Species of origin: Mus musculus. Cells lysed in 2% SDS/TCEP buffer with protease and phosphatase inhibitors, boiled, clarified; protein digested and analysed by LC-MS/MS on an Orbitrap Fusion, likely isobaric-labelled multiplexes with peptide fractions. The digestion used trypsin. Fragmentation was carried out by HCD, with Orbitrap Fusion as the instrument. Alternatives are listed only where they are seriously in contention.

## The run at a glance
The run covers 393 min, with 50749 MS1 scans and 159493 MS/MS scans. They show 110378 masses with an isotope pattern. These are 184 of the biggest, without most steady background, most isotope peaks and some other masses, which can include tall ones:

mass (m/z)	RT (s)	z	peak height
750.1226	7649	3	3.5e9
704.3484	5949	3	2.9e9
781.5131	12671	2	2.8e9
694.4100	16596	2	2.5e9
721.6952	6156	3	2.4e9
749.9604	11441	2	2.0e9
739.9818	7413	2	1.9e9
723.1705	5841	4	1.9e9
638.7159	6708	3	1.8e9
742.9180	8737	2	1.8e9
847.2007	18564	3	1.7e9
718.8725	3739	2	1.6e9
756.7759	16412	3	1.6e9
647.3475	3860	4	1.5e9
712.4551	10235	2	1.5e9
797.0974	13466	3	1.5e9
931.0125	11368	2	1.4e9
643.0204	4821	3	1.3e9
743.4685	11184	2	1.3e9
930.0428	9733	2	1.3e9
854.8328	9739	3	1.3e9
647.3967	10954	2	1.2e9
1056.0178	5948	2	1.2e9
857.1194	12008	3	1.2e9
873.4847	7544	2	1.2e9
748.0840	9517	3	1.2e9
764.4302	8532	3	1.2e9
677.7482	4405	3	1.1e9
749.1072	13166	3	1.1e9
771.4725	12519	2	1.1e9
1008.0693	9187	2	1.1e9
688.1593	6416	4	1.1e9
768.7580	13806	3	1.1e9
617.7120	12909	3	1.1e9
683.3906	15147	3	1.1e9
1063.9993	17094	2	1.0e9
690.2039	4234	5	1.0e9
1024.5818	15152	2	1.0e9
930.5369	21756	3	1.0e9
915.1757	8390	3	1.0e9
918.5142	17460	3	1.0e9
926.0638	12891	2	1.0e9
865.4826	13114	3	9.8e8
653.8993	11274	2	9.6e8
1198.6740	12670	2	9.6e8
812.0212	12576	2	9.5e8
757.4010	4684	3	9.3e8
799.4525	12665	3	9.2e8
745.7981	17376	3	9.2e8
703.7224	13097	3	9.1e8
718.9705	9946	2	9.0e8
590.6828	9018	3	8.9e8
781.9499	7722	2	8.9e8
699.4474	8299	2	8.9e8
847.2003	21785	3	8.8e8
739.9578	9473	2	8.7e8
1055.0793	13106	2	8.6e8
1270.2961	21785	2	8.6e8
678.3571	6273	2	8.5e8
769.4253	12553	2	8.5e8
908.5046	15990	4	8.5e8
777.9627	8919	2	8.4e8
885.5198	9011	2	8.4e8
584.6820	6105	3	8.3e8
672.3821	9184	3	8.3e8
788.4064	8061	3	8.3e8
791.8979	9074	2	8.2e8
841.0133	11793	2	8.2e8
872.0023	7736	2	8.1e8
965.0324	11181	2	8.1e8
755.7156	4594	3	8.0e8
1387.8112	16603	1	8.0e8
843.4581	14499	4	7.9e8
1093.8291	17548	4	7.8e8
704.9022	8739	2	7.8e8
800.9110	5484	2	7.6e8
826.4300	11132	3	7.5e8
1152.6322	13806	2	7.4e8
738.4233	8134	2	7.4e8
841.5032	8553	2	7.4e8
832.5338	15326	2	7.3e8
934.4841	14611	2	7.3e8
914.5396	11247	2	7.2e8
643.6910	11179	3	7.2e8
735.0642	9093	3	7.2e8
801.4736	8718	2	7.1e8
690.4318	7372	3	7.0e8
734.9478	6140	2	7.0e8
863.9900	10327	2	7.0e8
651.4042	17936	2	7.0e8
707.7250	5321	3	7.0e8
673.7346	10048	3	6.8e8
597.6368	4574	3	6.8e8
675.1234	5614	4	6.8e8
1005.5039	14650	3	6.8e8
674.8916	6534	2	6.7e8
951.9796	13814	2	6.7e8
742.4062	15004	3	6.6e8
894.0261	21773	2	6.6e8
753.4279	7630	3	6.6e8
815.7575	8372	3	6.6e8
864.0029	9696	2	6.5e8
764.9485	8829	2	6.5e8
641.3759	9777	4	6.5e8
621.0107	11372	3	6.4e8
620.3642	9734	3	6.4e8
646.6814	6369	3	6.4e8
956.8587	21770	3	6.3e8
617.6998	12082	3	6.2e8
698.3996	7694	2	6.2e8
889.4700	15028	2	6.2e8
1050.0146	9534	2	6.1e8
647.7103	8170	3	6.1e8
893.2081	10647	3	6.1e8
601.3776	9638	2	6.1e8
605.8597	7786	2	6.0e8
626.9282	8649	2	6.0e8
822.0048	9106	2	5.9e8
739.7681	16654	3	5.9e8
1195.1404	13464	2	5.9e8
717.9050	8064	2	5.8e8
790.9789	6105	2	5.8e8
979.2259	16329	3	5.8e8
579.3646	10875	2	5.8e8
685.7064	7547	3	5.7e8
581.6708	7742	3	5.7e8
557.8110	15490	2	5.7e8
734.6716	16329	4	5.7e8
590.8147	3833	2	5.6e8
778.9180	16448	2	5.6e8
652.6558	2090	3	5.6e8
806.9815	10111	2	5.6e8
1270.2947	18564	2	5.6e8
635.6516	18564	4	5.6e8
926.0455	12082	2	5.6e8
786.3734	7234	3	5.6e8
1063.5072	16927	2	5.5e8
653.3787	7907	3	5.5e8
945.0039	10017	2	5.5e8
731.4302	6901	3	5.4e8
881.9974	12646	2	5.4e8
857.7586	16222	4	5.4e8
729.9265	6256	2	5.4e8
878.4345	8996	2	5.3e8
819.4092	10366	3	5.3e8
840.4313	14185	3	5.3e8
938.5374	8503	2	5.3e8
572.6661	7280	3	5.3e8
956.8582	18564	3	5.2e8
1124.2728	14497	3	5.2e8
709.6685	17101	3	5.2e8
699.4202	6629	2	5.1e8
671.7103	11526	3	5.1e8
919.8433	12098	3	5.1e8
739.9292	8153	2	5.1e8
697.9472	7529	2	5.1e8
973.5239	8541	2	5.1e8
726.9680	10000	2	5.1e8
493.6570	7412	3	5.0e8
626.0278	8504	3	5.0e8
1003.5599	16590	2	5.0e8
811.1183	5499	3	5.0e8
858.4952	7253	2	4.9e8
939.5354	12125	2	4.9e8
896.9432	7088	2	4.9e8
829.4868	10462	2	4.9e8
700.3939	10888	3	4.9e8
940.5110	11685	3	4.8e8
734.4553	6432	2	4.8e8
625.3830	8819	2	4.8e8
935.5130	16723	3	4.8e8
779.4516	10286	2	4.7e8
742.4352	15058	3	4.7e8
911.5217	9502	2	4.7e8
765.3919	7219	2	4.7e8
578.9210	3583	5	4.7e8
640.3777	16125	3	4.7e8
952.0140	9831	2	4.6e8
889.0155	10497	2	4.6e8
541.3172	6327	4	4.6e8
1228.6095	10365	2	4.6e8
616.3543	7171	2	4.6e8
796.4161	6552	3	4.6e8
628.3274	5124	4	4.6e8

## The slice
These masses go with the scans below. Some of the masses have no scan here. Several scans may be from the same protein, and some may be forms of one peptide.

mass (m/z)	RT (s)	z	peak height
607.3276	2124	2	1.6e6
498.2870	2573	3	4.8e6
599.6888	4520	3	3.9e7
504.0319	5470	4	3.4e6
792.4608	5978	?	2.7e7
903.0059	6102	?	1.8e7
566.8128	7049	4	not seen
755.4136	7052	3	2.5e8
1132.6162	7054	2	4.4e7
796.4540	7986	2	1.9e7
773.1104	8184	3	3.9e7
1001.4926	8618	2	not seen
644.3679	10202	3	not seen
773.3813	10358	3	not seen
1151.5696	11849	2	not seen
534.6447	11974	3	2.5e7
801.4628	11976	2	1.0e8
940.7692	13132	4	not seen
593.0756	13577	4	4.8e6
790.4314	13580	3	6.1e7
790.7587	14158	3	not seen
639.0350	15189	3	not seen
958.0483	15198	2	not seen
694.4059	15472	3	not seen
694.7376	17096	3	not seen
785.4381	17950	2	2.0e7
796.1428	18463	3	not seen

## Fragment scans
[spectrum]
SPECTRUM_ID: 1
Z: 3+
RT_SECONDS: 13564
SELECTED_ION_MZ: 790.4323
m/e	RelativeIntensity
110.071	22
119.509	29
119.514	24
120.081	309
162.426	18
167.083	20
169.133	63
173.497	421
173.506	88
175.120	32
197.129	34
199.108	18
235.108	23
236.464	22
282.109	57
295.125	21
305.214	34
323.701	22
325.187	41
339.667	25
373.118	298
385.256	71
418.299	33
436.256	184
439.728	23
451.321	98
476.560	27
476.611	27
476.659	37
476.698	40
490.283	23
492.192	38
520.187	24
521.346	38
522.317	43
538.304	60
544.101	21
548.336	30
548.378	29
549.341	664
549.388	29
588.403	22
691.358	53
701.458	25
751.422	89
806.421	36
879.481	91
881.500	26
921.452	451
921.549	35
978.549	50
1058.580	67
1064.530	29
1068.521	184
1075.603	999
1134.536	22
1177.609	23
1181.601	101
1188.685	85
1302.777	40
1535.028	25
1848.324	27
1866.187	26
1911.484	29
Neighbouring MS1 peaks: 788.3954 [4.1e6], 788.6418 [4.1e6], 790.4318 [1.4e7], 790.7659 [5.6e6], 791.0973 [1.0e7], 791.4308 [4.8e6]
Interpretation: (+304.21)-MIPC(+57.02)DFLIPVQTQHPIR [secure, 99%]
Peaks accounted for: {"110.071": "immonium H", "120.081": "immonium F", "169.133": "PV-CO internal", "175.120": "y1", "197.129": "PV internal", "305.214": "whole tag", "325.187": "PVQ internal", "373.118": "PC(+57.02)D internal", "385.256": "y3", "436.256": "b1", "520.187": "PC(+57.02)DF internal", "521.346": "a2", "522.317": "y4", "538.304": "y9++", "549.341": "b2", "691.358": "PVQTQH internal", "751.422": "y6", "806.421": "b4", "879.481": "y7", "921.452": "b5", "978.549": "y8", "1058.580": "y9-NH3", "1068.521": "b6", "1075.603": "y9", "1181.601": "b7", "1188.685": "y10"}

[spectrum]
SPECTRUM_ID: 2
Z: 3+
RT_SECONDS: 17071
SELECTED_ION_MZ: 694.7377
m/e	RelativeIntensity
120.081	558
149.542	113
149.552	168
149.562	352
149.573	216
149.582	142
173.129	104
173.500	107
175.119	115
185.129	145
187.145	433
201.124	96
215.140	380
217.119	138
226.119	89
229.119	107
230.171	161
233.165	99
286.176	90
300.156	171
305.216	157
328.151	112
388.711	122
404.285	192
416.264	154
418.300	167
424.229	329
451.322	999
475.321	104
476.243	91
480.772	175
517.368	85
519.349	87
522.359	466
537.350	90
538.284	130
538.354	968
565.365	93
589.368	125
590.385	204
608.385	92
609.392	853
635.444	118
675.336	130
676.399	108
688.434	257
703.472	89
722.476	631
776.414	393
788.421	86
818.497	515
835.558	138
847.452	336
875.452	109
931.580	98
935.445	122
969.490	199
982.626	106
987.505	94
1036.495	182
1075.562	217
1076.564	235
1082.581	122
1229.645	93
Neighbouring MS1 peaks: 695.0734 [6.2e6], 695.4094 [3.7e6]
Interpretation: TLASLSPETSLFIIASK(+304.21) [secure, 99%]
Peaks accounted for: {"120.081": "immonium F", "173.129": "SL-CO internal", "185.129": "LA internal", "187.145": "a2", "201.124": "SL internal", "215.140": "b2", "286.176": "b3", "305.216": "whole tag", "328.151": "PET internal", "451.322": "y1", "538.354": "y2", "609.392": "y3", "675.336": "PETSLF internal", "722.476": "y4", "835.558": "y5", "969.490": "b10-H2O", "982.626": "y6", "987.505": "b10", "1082.581": "b11-H2O", "1229.645": "b12-H2O"}

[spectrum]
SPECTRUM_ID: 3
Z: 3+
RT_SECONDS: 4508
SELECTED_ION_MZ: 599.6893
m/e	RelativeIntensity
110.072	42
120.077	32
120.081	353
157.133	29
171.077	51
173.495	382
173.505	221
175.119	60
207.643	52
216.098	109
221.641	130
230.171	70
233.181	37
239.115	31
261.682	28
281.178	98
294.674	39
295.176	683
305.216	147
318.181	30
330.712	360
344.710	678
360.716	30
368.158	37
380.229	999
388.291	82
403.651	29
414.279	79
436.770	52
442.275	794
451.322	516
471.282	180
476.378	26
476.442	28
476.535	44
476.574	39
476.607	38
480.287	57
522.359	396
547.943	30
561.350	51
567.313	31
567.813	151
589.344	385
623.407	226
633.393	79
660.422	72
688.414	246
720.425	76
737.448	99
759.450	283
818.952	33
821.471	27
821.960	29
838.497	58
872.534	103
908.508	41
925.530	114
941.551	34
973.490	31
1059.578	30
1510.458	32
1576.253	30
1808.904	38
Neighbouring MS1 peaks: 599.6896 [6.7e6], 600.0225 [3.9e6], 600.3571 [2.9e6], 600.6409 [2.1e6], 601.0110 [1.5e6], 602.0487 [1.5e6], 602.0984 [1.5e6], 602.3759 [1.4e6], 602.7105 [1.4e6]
Interpretation: (+304.21)-HFVALSTNTAK(+304.21) [secure, 99%]
Peaks accounted for: {"110.072": "immonium H", "120.081": "immonium F", "216.098": "TN internal", "221.641": "b1++", "261.682": "y2++", "295.176": "b2++", "305.216": "whole tag", "318.181": "FVA internal", "344.710": "b3++", "360.716": "y4-NH3++", "380.229": "b4++", "414.279": "a1", "436.770": "b5++", "442.275": "b1", "451.322": "y1", "471.282": "b6-H2O++", "480.287": "b6++", "522.359": "y2", "561.350": "a2", "589.344": "b2", "623.407": "y3", "660.422": "a3", "688.414": "b3", "720.425": "y4-NH3", "737.448": "y4", "759.450": "b4", "821.471": "y5-NH3", "838.497": "y5", "872.534": "b5", "908.508": "y6-NH3", "925.530": "y6", "941.551": "b6-H2O"}

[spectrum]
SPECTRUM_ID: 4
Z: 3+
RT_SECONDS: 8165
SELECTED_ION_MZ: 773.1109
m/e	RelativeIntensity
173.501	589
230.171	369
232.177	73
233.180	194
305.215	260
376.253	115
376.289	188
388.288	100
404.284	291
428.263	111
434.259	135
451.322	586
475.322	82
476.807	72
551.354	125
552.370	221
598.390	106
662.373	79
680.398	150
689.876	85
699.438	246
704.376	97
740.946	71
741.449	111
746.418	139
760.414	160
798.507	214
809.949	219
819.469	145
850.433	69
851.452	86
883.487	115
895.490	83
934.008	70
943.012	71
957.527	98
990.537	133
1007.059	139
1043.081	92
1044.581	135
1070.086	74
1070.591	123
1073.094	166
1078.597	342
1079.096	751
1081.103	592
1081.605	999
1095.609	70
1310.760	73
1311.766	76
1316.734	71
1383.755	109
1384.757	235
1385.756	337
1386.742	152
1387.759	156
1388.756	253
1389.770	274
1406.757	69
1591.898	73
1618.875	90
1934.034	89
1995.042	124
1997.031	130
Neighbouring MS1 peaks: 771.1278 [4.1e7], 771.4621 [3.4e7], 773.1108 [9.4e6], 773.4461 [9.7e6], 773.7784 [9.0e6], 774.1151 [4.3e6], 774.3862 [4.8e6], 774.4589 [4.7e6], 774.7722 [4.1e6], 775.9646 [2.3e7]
Interpretation: (+304.21)-VFEGNRPTNSIVFTK(+304.21) [secure, 99%]
Peaks accounted for: {"305.215": "whole tag", "376.289": "a1", "404.284": "b1", "451.322": "y1", "551.354": "b2", "552.370": "y2", "680.398": "b3", "699.438": "y3", "760.414": "b11++", "798.507": "y4", "809.949": "b12++", "819.469": "y12++", "851.452": "b5", "883.487": "b13++", "934.008": "b14++", "957.527": "y14++", "990.537": "b6-NH3", "1310.760": "y9", "1311.766": "y9 M+1", "1618.875": "b12"}

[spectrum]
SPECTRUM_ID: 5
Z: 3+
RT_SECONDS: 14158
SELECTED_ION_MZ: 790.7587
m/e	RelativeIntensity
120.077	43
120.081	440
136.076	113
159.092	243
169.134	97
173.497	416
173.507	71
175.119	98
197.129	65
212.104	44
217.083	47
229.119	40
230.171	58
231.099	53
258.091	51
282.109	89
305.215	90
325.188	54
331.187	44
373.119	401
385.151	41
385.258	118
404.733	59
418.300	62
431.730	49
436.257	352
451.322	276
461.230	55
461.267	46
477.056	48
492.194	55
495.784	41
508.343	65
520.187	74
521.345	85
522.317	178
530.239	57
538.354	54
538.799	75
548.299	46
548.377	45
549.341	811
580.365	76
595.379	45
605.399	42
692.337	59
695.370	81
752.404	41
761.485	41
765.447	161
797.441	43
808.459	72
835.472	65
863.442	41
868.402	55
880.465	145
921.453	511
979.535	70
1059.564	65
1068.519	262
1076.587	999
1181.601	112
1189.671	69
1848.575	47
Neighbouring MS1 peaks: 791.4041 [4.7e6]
Relative to scan 1, this peptide measures about 0.98 Da heavier. Shared peaks include that scan's b1, b2, b5, b6, b7, y1, y3 and y4. Shifted by that mass, divided by the ion's charge: scan 1's y6 to 752.404, y7 to 880.465, y8 to 979.535, y9 to 1076.587, y9++ to 538.799.
Interpretation: (+304.21)-MIPC(+57.02)DFLIPVQTQ(+0.98)HPIR [probable, 95%]
Peaks accounted for: {"120.081": "immonium F", "169.134": "PV-CO internal", "175.119": "y1", "197.129": "PV internal", "231.099": "TQ(+0.98) internal", "258.091": "PC(+57.02) internal", "305.215": "whole tag", "325.188": "PVQ internal", "373.119": "PC(+57.02)D internal", "385.258": "y3", "431.730": "y7-H2O++", "436.257": "b1", "520.187": "PC(+57.02)DF internal", "521.345": "a2", "522.317": "y4", "538.799": "y9++", "549.341": "b2", "692.337": "PVQTQ(+0.98)H internal", "752.404": "y6", "863.442": "y7-NH3", "880.465": "y7", "921.453": "b5", "979.535": "y8", "1059.564": "y9-NH3", "1068.519": "b6", "1076.587": "y9", "1181.601": "b7", "1189.671": "y10"}

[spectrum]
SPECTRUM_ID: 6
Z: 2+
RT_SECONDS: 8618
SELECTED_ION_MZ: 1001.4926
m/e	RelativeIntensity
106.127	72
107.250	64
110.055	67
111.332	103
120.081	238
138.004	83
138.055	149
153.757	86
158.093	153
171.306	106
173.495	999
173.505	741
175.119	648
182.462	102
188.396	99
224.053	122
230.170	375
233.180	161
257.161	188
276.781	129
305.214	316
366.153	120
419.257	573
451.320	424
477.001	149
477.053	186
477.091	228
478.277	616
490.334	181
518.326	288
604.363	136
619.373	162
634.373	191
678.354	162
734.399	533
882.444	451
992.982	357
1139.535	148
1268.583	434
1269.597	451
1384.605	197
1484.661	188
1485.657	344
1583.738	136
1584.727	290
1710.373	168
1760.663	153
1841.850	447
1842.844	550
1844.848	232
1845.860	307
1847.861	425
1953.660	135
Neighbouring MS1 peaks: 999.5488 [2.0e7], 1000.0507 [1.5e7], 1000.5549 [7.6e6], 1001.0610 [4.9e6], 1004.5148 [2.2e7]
Interpretation: (+304.21)-NVTDEQEGFAEGFVR [secure, 99%]
Peaks accounted for: {"120.081": "immonium F", "158.093": "y1-NH3", "175.119": "y1", "257.161": "y2-NH3", "305.214": "whole tag", "419.257": "b1", "478.277": "y4", "490.334": "a2", "518.326": "b2", "619.373": "b3", "678.354": "y6", "734.399": "b4", "882.444": "y8", "992.982": "p-NH3++", "1268.583": "y11", "1269.597": "y11 M+1", "1484.661": "y13", "1583.738": "y14"}

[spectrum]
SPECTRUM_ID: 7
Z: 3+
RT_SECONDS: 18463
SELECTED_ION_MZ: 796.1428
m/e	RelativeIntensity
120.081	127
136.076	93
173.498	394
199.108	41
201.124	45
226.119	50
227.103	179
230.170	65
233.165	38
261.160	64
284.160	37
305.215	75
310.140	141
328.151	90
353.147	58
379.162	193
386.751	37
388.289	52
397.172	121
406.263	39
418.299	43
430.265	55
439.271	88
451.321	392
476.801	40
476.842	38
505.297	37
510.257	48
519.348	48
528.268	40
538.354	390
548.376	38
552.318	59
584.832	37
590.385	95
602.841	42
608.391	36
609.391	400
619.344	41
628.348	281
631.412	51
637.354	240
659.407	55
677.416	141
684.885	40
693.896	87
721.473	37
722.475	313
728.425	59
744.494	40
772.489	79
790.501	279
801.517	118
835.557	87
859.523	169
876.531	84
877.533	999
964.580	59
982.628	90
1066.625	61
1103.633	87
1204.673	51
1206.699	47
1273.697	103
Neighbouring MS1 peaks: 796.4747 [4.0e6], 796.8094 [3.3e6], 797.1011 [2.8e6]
Against scan 2, the neutral mass is about 304.22 Da heavier. The peaks in common include that scan's y1, y2, y3, y4, y5 and y6. Moved by the same mass: scan 2's b2 to 519.348, b3 to 590.385.
Interpretation: (+304.21)-TLASLSPETSLFIIASK(+304.21) [secure, 99%]
Peaks accounted for: {"120.081": "immonium F", "199.108": "PE-CO internal", "201.124": "SL internal", "227.103": "PE internal", "233.165": "LF-CO internal", "261.160": "LF internal", "305.215": "whole tag", "310.140": "PET-H2O internal", "328.151": "PET internal", "406.263": "b1", "451.321": "y1", "519.348": "b2", "528.268": "PETSL internal", "538.354": "y2", "590.385": "b3", "609.391": "y3", "659.407": "b4-H2O", "677.416": "b4", "722.475": "y4", "772.489": "b5-H2O", "790.501": "b5", "835.557": "y5", "859.523": "b6-H2O", "877.533": "b6", "982.628": "y6", "1103.633": "b8", "1204.673": "b9", "1273.697": "b10-H2O"}

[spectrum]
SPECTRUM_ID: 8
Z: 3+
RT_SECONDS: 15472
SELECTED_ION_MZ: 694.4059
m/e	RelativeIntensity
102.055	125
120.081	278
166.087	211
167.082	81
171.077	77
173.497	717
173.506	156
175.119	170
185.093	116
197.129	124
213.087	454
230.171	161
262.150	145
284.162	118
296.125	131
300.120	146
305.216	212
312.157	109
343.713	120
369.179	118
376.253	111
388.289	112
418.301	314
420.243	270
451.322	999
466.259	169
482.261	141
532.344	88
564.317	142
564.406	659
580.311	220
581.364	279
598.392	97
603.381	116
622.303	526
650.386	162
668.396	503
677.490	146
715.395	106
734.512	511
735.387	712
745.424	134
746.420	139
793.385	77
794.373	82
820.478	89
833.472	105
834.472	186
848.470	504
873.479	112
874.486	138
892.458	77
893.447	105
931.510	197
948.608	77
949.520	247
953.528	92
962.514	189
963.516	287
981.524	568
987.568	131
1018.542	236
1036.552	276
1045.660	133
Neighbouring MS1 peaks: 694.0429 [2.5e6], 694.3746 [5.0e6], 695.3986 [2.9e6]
Interpretation: (+304.21)-N(+0.98)SDLLTSPDVGLLK(+304.21) [secure, 99%]
Peaks accounted for: {"300.120": "SPD internal", "305.216": "whole tag", "312.157": "PDV internal", "369.179": "PDVG internal", "420.243": "b1", "451.322": "y1", "482.261": "PDVGL internal", "564.406": "y2", "622.303": "b3", "677.490": "y3", "734.512": "y4", "735.387": "b4", "820.478": "a5", "848.470": "b5", "931.510": "b6-H2O", "948.608": "y6", "949.520": "b6", "1018.542": "b7-H2O", "1036.552": "b7", "1045.660": "y7"}

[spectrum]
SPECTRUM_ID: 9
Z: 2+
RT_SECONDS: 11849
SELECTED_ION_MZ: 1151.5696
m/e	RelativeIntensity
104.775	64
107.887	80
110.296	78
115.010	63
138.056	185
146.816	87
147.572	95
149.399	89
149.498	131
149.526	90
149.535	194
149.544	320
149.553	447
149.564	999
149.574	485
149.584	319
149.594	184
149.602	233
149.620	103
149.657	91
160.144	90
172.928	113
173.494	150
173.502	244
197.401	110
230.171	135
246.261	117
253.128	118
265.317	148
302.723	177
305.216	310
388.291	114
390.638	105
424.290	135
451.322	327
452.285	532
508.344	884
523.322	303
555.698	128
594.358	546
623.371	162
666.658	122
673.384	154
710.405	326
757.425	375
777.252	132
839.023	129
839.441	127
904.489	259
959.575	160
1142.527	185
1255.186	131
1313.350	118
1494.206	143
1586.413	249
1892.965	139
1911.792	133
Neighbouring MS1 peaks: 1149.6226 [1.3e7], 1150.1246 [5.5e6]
Interpretation: (+304.21)-FAAYFQQGDMESN(+0.98)GK(+304.21) [secure, 99%]
Peaks accounted for: {"305.216": "whole tag", "424.290": "a1", "451.322": "y1", "452.285": "b1", "508.344": "y2", "523.322": "b2", "594.358": "b3", "623.371": "y3", "710.405": "y4", "757.425": "b4", "839.441": "y5", "904.489": "b5", "1142.527": "y8"}

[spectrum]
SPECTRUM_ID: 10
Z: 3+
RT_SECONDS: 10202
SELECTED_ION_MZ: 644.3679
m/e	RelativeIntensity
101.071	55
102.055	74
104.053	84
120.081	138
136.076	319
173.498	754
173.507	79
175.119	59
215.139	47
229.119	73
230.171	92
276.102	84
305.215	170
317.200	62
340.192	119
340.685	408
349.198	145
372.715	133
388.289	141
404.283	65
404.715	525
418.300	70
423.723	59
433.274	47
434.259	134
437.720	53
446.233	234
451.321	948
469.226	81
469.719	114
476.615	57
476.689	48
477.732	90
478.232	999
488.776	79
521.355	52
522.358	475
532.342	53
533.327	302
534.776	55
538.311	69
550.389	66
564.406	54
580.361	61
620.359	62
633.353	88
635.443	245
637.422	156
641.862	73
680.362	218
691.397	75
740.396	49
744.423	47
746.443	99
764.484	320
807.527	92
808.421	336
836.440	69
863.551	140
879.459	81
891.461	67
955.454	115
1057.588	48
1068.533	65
Interpretation: (+304.21)-EVM(+15.99)QM(+15.99)LVELAK(+304.21) [secure, 99%]
Peaks accounted for: {"101.071": "immonium Q", "102.055": "immonium E", "104.053": "immonium M", "305.215": "whole tag", "434.259": "b1", "451.321": "y1", "522.358": "y2", "533.327": "b2", "635.443": "y3", "680.362": "b3", "744.423": "b4-CH4SO", "764.484": "y4", "808.421": "b4", "863.551": "y5", "891.461": "b5-CH4SO", "955.454": "b5", "1068.533": "b6"}

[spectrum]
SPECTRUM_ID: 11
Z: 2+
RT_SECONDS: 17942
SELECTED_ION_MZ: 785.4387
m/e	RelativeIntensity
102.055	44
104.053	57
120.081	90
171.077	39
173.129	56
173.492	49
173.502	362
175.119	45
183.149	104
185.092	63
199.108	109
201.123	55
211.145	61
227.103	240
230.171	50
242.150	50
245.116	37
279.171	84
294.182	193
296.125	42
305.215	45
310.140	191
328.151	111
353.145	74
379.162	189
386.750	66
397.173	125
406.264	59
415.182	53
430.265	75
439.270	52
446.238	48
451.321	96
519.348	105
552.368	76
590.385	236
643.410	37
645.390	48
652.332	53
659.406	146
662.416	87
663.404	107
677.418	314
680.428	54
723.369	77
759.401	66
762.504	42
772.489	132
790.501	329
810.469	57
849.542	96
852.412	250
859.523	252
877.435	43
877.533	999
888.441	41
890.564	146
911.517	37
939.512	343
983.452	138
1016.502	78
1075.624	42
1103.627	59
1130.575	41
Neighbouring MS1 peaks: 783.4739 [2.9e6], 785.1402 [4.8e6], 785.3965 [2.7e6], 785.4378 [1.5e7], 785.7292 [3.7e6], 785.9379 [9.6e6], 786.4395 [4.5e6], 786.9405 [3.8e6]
Relative to scan 7, this peptide measures about 816.54 Da lighter. Shared peaks include that scan's b1, b2, b3, b4, b5, b6 and b8.
Interpretation: (+304.21)-TLASLSPETSLF [secure, 99%]
Peaks accounted for: {"102.055": "immonium E", "120.081": "immonium F", "279.171": "y2", "305.215": "whole tag", "310.140": "PET-H2O internal", "328.151": "PET internal", "406.264": "b1", "415.182": "SPET internal", "519.348": "b2", "590.385": "b3", "659.406": "b4-H2O", "677.418": "b4", "762.504": "a5", "772.489": "b5-H2O", "790.501": "b5", "849.542": "a6", "859.523": "b6-H2O", "877.533": "b6", "1103.627": "b8"}

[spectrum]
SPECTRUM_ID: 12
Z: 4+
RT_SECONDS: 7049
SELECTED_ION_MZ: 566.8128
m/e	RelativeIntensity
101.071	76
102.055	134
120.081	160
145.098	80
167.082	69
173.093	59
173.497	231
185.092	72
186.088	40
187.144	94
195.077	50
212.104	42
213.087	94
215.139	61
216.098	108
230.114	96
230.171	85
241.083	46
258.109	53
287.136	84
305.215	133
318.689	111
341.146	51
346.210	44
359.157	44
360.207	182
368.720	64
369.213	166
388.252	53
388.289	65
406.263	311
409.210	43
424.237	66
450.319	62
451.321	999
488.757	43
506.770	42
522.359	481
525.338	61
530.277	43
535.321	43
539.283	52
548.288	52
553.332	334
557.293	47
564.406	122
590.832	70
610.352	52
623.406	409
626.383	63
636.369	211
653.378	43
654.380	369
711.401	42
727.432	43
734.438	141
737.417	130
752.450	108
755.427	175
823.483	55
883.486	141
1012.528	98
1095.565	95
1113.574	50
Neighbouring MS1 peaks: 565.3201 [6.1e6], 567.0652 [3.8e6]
Interpretation: (+304.21)-TFTTQETITNAETAK(+304.21) [secure, 99%]
Peaks accounted for: {"101.071": "immonium Q", "102.055": "immonium E", "120.081": "immonium F", "145.098": "TA-CO internal", "173.093": "TA internal", "186.088": "NA internal", "187.144": "TI-CO internal", "212.104": "TQ-H2O internal", "215.139": "TI internal", "216.098": "TN internal", "230.114": "TQ internal", "258.109": "QE internal", "287.136": "TNA internal", "305.215": "whole tag", "341.146": "TQE-H2O internal", "359.157": "TQE internal", "406.263": "b1", "451.321": "y1", "522.359": "y2", "525.338": "a2", "535.321": "b2-H2O", "553.332": "b2", "623.406": "y3", "626.383": "a3", "636.369": "b3-H2O", "654.380": "b3", "727.432": "a4", "734.438": "y4-H2O", "737.417": "b4-H2O", "752.450": "y4", "755.427": "b4", "823.483": "y5", "883.486": "b5", "1012.528": "b6", "1095.565": "b7-H2O", "1113.574": "b7"}

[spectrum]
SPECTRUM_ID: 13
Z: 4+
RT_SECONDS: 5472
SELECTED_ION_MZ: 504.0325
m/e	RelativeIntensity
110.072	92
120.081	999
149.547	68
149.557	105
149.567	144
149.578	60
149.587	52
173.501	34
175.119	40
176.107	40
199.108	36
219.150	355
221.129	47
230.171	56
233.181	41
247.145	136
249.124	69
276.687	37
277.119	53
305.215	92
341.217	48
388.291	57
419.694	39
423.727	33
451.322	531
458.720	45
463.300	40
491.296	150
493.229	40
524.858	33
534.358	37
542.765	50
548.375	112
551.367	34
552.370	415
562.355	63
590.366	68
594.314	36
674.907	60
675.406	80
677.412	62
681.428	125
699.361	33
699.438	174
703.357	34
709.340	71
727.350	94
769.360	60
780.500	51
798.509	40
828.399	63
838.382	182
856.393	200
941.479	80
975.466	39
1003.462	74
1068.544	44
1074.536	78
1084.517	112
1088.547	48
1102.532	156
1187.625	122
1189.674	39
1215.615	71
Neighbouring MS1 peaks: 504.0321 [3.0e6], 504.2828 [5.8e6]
Compared with scan 4, this peptide measures about 304.21 Da lighter. Shared peaks include that scan's y1, y2, y3 and y4. Shifted by that mass: scan 4's b2 to 247.145.
Interpretation: VFEGNRPTNSIVFTK(+304.21) [secure, 99%]
Peaks accounted for: {"120.081": "immonium F", "199.108": "PT internal", "219.150": "a2", "221.129": "FT-CO internal", "247.145": "b2", "249.124": "FT internal", "276.687": "y2++", "277.119": "FE internal", "305.215": "whole tag", "341.217": "y3-H2O++", "451.322": "y1", "534.358": "y2-H2O", "542.765": "b10-H2O++", "552.370": "y2", "681.428": "y3-H2O", "699.438": "y3", "703.357": "b6", "780.500": "y4-H2O", "798.509": "y4", "1074.536": "a10", "1084.517": "b10-H2O", "1102.532": "b10", "1187.625": "a11", "1215.615": "b11"}

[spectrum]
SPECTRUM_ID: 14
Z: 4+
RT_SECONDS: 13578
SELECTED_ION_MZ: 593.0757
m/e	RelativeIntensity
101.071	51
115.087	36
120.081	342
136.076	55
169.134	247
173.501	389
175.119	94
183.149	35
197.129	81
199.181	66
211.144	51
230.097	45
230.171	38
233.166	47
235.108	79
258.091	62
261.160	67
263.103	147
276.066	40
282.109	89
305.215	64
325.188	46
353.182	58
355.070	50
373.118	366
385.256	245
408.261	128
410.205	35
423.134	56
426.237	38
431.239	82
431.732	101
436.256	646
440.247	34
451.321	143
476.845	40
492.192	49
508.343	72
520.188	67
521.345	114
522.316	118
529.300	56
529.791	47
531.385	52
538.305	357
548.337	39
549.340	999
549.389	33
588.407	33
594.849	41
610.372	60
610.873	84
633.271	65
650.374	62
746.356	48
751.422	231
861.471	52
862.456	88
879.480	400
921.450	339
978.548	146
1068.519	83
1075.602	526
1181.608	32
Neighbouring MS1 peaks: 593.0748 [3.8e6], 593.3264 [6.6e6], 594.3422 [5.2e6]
Same neutral mass as scan 1, in a different charge state and at about the same time. The peaks in common include that scan's y1, y3, y4, y6, y7, y8, y9 and y9++.
Interpretation: (+304.21)-MIPC(+57.02)DFLIPVQTQHPIR [secure, 99%]
Peaks accounted for: {"101.071": "immonium Q", "120.081": "immonium F", "169.134": "PV-CO internal", "175.119": "y1", "183.149": "IP-CO internal", "197.129": "PV internal", "211.144": "IP internal", "230.097": "PC(+57.02)-CO internal", "233.166": "FL-CO internal", "235.108": "DF-CO internal", "258.091": "PC(+57.02) internal", "261.160": "FL internal", "263.103": "DF internal", "276.066": "C(+57.02)D internal", "305.215": "whole tag", "325.188": "PVQ internal", "373.118": "PC(+57.02)D internal", "385.256": "y3", "408.261": "a1", "423.134": "C(+57.02)DF internal", "426.237": "PVQT internal", "431.239": "y7-H2O++", "431.732": "y7-NH3++", "436.256": "b1", "440.247": "y7++", "520.188": "PC(+57.02)DF internal", "521.345": "a2", "522.316": "y4", "529.300": "y9-H2O++", "529.791": "y9-NH3++", "538.305": "y9++", "549.340": "b2", "594.849": "y10++", "633.271": "PC(+57.02)DFL internal", "650.374": "y5", "746.356": "PC(+57.02)DFLI internal", "751.422": "y6", "861.471": "y7-H2O", "862.456": "y14++", "879.480": "y7", "921.450": "b5", "978.548": "y8", "1068.519": "b6", "1075.602": "y9", "1181.608": "b7"}

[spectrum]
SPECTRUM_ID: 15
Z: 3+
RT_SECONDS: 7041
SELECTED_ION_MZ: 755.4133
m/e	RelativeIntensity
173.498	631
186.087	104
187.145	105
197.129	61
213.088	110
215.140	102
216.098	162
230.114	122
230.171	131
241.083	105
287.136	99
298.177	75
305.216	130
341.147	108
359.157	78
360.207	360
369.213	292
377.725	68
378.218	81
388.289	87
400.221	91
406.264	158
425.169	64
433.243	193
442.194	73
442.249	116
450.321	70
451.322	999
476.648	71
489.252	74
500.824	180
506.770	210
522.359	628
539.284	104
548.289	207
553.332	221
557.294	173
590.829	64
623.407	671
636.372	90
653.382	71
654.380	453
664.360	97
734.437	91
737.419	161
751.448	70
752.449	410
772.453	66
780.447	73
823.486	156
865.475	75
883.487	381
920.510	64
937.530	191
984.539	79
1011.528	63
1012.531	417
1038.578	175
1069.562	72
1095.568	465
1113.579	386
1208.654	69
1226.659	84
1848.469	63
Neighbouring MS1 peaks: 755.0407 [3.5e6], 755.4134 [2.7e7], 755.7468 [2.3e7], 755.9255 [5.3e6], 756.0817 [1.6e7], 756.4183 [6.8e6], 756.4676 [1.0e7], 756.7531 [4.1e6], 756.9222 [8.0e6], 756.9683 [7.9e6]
The same neutral mass as scan 12, in a different charge state and at about the same time. Shared peaks include that scan's b5, b6, b7, y1, y2, y3, y4 and y5.
Interpretation: (+304.21)-TFTTQETITNAETAK(+304.21) [secure, 99%]
Peaks accounted for: {"186.087": "NA internal", "187.145": "TI-CO internal", "197.129": "TI-H2O internal", "215.140": "TI internal", "216.098": "TN internal", "230.114": "TQ internal", "287.136": "TNA internal", "305.216": "whole tag", "341.147": "TQE-H2O internal", "359.157": "TQE internal", "400.221": "ITNA internal", "406.264": "b1", "451.322": "y1", "522.359": "y2", "553.332": "b2", "623.407": "y3", "636.372": "b3-H2O", "654.380": "b3", "734.437": "y4-H2O", "737.419": "b4-H2O", "752.449": "y4", "823.486": "y5", "865.475": "b5-H2O", "883.487": "b5", "920.510": "y6-NH3", "937.530": "y6", "984.539": "a6", "1012.531": "b6", "1038.578": "y7", "1095.568": "b7-H2O", "1113.579": "b7", "1208.654": "b8-H2O", "1226.659": "b8"}

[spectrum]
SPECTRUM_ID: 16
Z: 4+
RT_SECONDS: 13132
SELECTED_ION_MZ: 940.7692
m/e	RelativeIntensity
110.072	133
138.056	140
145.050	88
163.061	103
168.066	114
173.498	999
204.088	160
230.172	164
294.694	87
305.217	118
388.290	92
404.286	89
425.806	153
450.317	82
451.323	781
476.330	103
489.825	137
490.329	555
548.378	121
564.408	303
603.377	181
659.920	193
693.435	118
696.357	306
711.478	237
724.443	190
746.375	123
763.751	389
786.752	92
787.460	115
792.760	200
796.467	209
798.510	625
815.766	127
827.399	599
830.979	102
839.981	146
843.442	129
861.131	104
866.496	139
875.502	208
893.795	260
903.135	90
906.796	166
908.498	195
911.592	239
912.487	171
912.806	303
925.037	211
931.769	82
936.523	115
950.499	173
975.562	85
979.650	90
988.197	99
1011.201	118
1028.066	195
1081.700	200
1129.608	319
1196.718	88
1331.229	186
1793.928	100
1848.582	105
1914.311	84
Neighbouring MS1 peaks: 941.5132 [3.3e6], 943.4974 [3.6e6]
Interpretation: (+304.21)-K(+304.21)IEPELEGSSAVTSHDSSTN(+0.98)GLISFIK(+304.21) [probable, 95%]
Peaks accounted for: {"110.072": "immonium H", "305.217": "whole tag", "425.806": "b2++", "451.323": "y1", "490.329": "b3++", "564.408": "y2", "603.377": "b5++", "659.920": "b6++", "711.478": "y3", "724.443": "b7++", "763.751": "b16+++", "787.460": "b9-H2O++", "792.760": "b17+++", "796.467": "b9++", "798.510": "y4", "830.979": "b10-H2O++", "839.981": "b10++", "866.496": "b11-H2O++", "875.502": "b11++", "893.795": "b20+++", "911.592": "y5", "912.806": "b21+++", "925.037": "b12++", "936.523": "p-NH3++++", "950.499": "b22+++", "975.562": "b13++", "979.650": "b3", "988.197": "b23+++", "1081.700": "y7", "1196.718": "y8", "1793.928": "y14-NH3"}

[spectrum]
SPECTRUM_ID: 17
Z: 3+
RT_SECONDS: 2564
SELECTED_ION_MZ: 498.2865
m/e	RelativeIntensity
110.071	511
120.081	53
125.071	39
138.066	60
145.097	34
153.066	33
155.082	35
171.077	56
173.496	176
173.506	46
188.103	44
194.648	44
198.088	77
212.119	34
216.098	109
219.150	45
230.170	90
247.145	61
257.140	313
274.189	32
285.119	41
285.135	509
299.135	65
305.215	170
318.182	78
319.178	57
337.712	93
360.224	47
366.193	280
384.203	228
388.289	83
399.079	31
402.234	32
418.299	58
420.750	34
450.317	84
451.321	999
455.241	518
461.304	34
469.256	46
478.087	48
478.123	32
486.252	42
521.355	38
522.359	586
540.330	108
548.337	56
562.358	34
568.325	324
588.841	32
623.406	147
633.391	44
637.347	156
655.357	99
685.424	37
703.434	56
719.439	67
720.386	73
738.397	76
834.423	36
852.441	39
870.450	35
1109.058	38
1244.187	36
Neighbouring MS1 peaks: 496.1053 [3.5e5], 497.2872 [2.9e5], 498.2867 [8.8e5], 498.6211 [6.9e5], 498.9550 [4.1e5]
Relative to scan 3, this peptide measures about 304.21 Da lighter. Shared peaks include scan 3's y1, y2 and y3. Shifted by that mass: scan 3's b2 to 285.135, b3 to 384.203, b4 to 455.241, b5 to 568.325.
Interpretation: HFVALSTNTAK(+304.21) [secure, 99%]
Peaks accounted for: {"110.071": "immonium H", "120.081": "immonium F", "188.103": "TN-CO internal", "198.088": "TN-H2O internal", "216.098": "TN internal", "219.150": "FV-CO internal", "247.145": "FV internal", "257.140": "a2", "285.135": "b2", "305.215": "whole tag", "318.182": "FVA internal", "319.178": "b6-H2O++", "360.224": "y4-H2O++", "366.193": "b3-H2O", "384.203": "b3", "451.321": "y1", "455.241": "b4", "486.252": "b9++", "522.359": "y2", "540.330": "a5", "568.325": "b5", "623.406": "y3", "637.347": "b6-H2O", "655.357": "b6", "719.439": "y4-H2O", "738.397": "b7-H2O", "852.441": "b8-H2O", "870.450": "b8"}

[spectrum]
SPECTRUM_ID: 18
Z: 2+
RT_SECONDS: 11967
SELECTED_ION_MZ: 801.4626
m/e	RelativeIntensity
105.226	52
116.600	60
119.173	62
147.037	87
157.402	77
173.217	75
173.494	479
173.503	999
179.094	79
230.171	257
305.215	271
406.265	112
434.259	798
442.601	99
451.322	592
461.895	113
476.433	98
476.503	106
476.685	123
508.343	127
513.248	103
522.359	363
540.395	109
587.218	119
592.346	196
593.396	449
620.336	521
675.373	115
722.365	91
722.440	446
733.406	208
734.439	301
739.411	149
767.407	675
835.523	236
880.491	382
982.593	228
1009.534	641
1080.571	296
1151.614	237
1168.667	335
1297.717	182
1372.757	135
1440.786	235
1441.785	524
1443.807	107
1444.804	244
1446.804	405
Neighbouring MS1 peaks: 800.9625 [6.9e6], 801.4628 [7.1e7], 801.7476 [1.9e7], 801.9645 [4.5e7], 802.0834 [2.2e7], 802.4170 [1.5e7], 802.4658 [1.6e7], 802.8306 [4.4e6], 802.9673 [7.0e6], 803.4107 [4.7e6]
Interpretation: (+304.21)-EWFLEAAK(+304.21) [secure, 99%]
Peaks accounted for: {"305.215": "whole tag", "406.265": "a1", "434.259": "b1", "451.322": "y1", "522.359": "y2", "592.346": "a2", "593.396": "y3", "620.336": "b2", "722.440": "y4", "739.411": "a3", "767.407": "b3", "835.523": "y5", "880.491": "b4", "982.593": "y6", "1009.534": "b5", "1080.571": "b6", "1151.614": "b7", "1168.667": "y7"}

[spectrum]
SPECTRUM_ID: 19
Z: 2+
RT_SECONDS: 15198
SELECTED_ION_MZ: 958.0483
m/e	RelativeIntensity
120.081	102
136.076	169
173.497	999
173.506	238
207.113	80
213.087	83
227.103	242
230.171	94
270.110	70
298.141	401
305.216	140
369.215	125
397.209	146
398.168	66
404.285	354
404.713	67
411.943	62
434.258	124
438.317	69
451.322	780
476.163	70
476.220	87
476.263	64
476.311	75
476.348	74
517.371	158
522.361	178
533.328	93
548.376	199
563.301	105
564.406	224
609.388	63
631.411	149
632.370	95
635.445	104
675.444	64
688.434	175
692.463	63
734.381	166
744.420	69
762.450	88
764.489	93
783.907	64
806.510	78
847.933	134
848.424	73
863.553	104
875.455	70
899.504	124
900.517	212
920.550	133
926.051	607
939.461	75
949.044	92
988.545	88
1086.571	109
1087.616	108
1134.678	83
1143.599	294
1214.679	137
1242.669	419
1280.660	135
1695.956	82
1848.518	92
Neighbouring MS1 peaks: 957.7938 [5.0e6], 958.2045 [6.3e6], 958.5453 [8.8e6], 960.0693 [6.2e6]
Compared with scan 10, this peptide measures about 16.00 Da lighter. Shared peaks include scan 10's b1, b2, y1, y2, y3, y4 and y5. Moved by the same mass: scan 10's b5 to 939.461.
Interpretation: (+304.21)-EVM(+15.99)QMLVELAK(+304.21) [favoured, 75%]; else (+304.21)-EVMQM(+15.99)LVELAK(+304.21) [outside chance, 25%]
The peaks do not settle the modification site.
Peaks accounted for, assuming the first: {"305.216": "whole tag", "434.258": "b1", "451.322": "y1", "522.361": "y2", "533.328": "b2", "635.445": "y3", "744.420": "b4-CH4SO", "764.489": "y4", "863.553": "y5", "926.051": "p-CH4SO++", "939.461": "b5", "949.044": "p-H2O++", "988.545": "b6-CH4SO", "1087.616": "b7-CH4SO", "1280.660": "b8"}
Looks chimeric with: (+304.21)-VLNGPDGEGVPEAVVTLNNQIK(+304.21) [z=3] - b2 517.371, y2 564.406, b3 631.411, b4 688.434, y3 692.463, y4 806.510, b6 900.517, y5 920.550, y7 1134.678, b9 1143.599, b10 1242.669

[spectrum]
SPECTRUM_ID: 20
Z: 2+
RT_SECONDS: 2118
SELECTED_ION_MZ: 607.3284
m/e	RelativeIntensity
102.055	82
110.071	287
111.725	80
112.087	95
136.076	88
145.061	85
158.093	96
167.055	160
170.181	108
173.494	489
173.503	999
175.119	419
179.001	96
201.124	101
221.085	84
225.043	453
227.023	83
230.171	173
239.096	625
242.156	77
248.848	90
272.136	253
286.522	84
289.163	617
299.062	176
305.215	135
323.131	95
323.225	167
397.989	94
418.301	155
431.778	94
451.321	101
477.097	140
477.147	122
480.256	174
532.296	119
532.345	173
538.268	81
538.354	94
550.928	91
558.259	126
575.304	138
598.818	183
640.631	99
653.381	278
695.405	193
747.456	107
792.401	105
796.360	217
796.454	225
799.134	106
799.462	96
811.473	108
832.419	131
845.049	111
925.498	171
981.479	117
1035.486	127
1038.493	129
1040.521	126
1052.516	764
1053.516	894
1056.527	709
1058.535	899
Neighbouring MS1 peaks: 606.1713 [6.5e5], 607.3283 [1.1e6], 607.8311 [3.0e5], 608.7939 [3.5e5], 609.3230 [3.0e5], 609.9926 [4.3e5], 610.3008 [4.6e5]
Interpretation: (+304.21)-INYTENR [secure, 99%]
Peaks accounted for: {"102.055": "immonium E", "112.087": "immonium R-NH3", "136.076": "immonium Y", "158.093": "y1-NH3", "175.119": "y1", "272.136": "y2-NH3", "289.163": "y2", "305.215": "whole tag", "418.301": "b1", "532.345": "b2", "598.818": "p-NH3++", "695.405": "b3", "796.360": "y6", "796.454": "b4", "925.498": "b5"}

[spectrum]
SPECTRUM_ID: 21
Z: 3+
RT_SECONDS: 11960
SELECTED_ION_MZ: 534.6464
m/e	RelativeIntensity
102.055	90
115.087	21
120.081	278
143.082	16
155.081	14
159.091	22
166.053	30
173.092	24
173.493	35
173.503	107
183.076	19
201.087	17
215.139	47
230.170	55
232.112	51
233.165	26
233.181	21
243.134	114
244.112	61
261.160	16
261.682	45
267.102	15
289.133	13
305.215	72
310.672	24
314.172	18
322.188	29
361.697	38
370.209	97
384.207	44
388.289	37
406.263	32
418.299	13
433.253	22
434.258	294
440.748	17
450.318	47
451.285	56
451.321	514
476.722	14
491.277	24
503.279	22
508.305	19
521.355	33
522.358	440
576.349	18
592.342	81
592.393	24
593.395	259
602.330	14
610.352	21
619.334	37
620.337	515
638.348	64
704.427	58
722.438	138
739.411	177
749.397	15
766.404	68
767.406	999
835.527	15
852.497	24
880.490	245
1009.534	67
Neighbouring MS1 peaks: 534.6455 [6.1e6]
The same neutral mass as scan 18, at another charge and at about the same time. Shared peaks include that scan's b3, b4, b5, y1, y2, y3, y4 and y5.
Interpretation: (+304.21)-EWFLEAAK(+304.21) [secure, 99%]
Peaks accounted for: {"102.055": "immonium E", "115.087": "AA-CO internal", "120.081": "immonium F", "143.082": "AA internal", "159.091": "immonium W", "173.092": "EA-CO internal", "183.076": "EA-H2O internal", "201.087": "EA internal", "215.139": "LE-CO internal", "233.165": "FL-CO internal", "243.134": "LE internal", "261.160": "FL internal", "261.682": "y2++", "305.215": "whole tag", "314.172": "LEA internal", "406.263": "a1", "434.258": "b1", "451.321": "y1", "522.358": "y2", "592.342": "a2", "593.395": "y3", "602.330": "b2-H2O", "620.337": "b2", "704.427": "y4-H2O", "722.438": "y4", "739.411": "a3", "749.397": "b3-H2O", "767.406": "b3", "835.527": "y5", "852.497": "a4", "880.490": "b4", "1009.534": "b5"}

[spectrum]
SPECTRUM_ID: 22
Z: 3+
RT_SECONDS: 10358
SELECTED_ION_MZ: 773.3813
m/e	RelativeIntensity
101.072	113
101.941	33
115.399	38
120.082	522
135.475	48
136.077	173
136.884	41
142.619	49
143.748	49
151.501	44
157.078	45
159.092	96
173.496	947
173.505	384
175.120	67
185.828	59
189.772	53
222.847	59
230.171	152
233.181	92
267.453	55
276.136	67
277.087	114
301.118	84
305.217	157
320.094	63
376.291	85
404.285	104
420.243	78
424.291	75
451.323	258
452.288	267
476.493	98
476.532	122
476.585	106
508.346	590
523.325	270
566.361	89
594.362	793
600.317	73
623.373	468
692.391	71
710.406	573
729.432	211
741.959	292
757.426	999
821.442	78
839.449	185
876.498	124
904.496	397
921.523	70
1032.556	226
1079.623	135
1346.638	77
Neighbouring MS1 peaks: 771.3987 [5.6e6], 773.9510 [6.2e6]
Relative to scan 9, this peptide measures about 16.00 Da heavier. The peaks in common include that scan's b3, b4, b5, y1, y2, y3, y4 and y5.
Interpretation: (+304.21)-FAAYFQQGDM(+15.99)ESN(+0.98)GK(+304.21) [secure, 99%]
Peaks accounted for: {"101.072": "immonium Q", "120.082": "immonium F", "136.077": "immonium Y", "276.136": "FQ internal", "277.087": "M(+15.99)E internal", "301.118": "QGD internal", "305.217": "whole tag", "320.094": "GDM(+15.99) internal", "424.291": "a1", "451.323": "y1", "452.288": "b1", "508.346": "y2", "523.325": "b2", "566.361": "a3", "594.362": "b3", "623.373": "y3", "692.391": "y4-H2O", "710.406": "y4", "729.432": "a4", "757.426": "b4", "821.442": "y5-H2O", "839.449": "y5", "876.498": "a5", "904.496": "b5", "1032.556": "b6"}

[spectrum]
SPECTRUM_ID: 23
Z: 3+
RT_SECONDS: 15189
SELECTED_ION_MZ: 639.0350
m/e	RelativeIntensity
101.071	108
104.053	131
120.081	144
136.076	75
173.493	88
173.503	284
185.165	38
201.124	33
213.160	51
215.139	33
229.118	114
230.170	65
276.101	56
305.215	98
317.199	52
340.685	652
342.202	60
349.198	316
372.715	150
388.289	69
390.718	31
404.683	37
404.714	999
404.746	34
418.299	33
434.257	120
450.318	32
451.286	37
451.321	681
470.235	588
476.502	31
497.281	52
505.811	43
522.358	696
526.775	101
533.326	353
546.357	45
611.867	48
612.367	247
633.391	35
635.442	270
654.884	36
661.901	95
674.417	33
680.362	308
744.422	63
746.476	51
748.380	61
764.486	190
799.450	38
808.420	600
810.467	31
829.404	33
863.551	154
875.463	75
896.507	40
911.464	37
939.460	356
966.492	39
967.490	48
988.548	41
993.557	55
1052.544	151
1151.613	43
Compared with scan 10, this peptide measures about 16.00 Da lighter. Recurring here: that scan's b2, b3, b4, y1, y2, y3, y4 and y5. Shifted by that mass: that scan's b5 to 939.460, b6 to 1052.544.
Interpretation: (+304.21)-EVM(+15.99)QMLVELAK(+304.21) [secure, 99%]
Peaks accounted for: {"101.071": "immonium Q", "104.053": "immonium M", "185.165": "LV-CO internal", "201.124": "VE-CO internal", "213.160": "LV internal", "229.118": "VE internal", "276.101": "M(+15.99)Q internal", "305.215": "whole tag", "342.202": "LVE internal", "434.257": "b1", "451.321": "y1", "522.358": "y2", "533.326": "b2", "635.442": "y3", "680.362": "b3", "744.422": "b4-CH4SO", "746.476": "y4-H2O", "764.486": "y4", "808.420": "b4", "863.551": "y5", "875.463": "b5-CH4SO", "911.464": "a5", "939.460": "b5", "988.548": "b6-CH4SO", "1052.544": "b6", "1151.613": "b7"}

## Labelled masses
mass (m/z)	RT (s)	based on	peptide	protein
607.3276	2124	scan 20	(+304.21)-INYTENR	Gpi
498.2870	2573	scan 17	HFVALSTNTAK(+304.21)	Gpi
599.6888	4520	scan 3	(+304.21)-HFVALSTNTAK(+304.21)	Gpi
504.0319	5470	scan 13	VFEGNRPTNSIVFTK(+304.21)	Gpi
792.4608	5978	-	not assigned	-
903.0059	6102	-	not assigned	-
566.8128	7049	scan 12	(+304.21)-TFTTQETITNAETAK(+304.21)	Gpi
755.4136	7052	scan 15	(+304.21)-TFTTQETITNAETAK(+304.21)	Gpi
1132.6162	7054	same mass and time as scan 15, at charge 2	(+304.21)-TFTTQETITNAETAK(+304.21)	Gpi
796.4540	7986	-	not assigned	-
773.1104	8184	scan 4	(+304.21)-VFEGNRPTNSIVFTK(+304.21)	Gpi
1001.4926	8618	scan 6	(+304.21)-NVTDEQEGFAEGFVR	Jun
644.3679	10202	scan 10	(+304.21)-EVM(+15.99)QM(+15.99)LVELAK(+304.21)	Gpi
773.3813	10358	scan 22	(+304.21)-FAAYFQQGDM(+15.99)ESN(+0.98)GK(+304.21)	Gpi
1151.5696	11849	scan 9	(+304.21)-FAAYFQQGDMESN(+0.98)GK(+304.21)	Gpi
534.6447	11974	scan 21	(+304.21)-EWFLEAAK(+304.21)	Gpi
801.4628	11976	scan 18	(+304.21)-EWFLEAAK(+304.21)	Gpi
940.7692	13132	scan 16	(+304.21)-K(+304.21)IEPELEGSSAVTSHDSSTN(+0.98)GLISFIK(+304.21)	Gpi
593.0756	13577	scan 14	(+304.21)-MIPC(+57.02)DFLIPVQTQHPIR	Gpi
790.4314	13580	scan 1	(+304.21)-MIPC(+57.02)DFLIPVQTQHPIR	Gpi
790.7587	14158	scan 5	(+304.21)-MIPC(+57.02)DFLIPVQTQ(+0.98)HPIR	Gpi
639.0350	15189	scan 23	(+304.21)-EVM(+15.99)QMLVELAK(+304.21)	Gpi
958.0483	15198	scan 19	(+304.21)-EVM(+15.99)QMLVELAK(+304.21) (site uncertain)	Gpi
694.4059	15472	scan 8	(+304.21)-N(+0.98)SDLLTSPDVGLLK(+304.21)	Jun
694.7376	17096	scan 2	TLASLSPETSLFIIASK(+304.21)	Gpi
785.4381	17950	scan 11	(+304.21)-TLASLSPETSLF	Gpi
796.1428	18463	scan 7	(+304.21)-TLASLSPETSLFIIASK(+304.21)	Gpi

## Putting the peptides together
- Scans 1, 2, 3, 4, 5, 7, 9, 10, 11, 12, 13, 14, 15, 16, 17, 18, 19, 20, 21, 22 and 23: 11 peptides of Glucose-6-phosphate isomerase (Gpi, P06745). These scans cover residues 63-73, 90-96, 195-234, 242-252, 348-362, 401-417, 467-481 and 524-550 of its 558 residues.
- Scans 6 and 8: 2 peptides of Transcription factor Jun (Jun, P05627). These scans cover residues 57-70 and 102-116 of its 334 residues.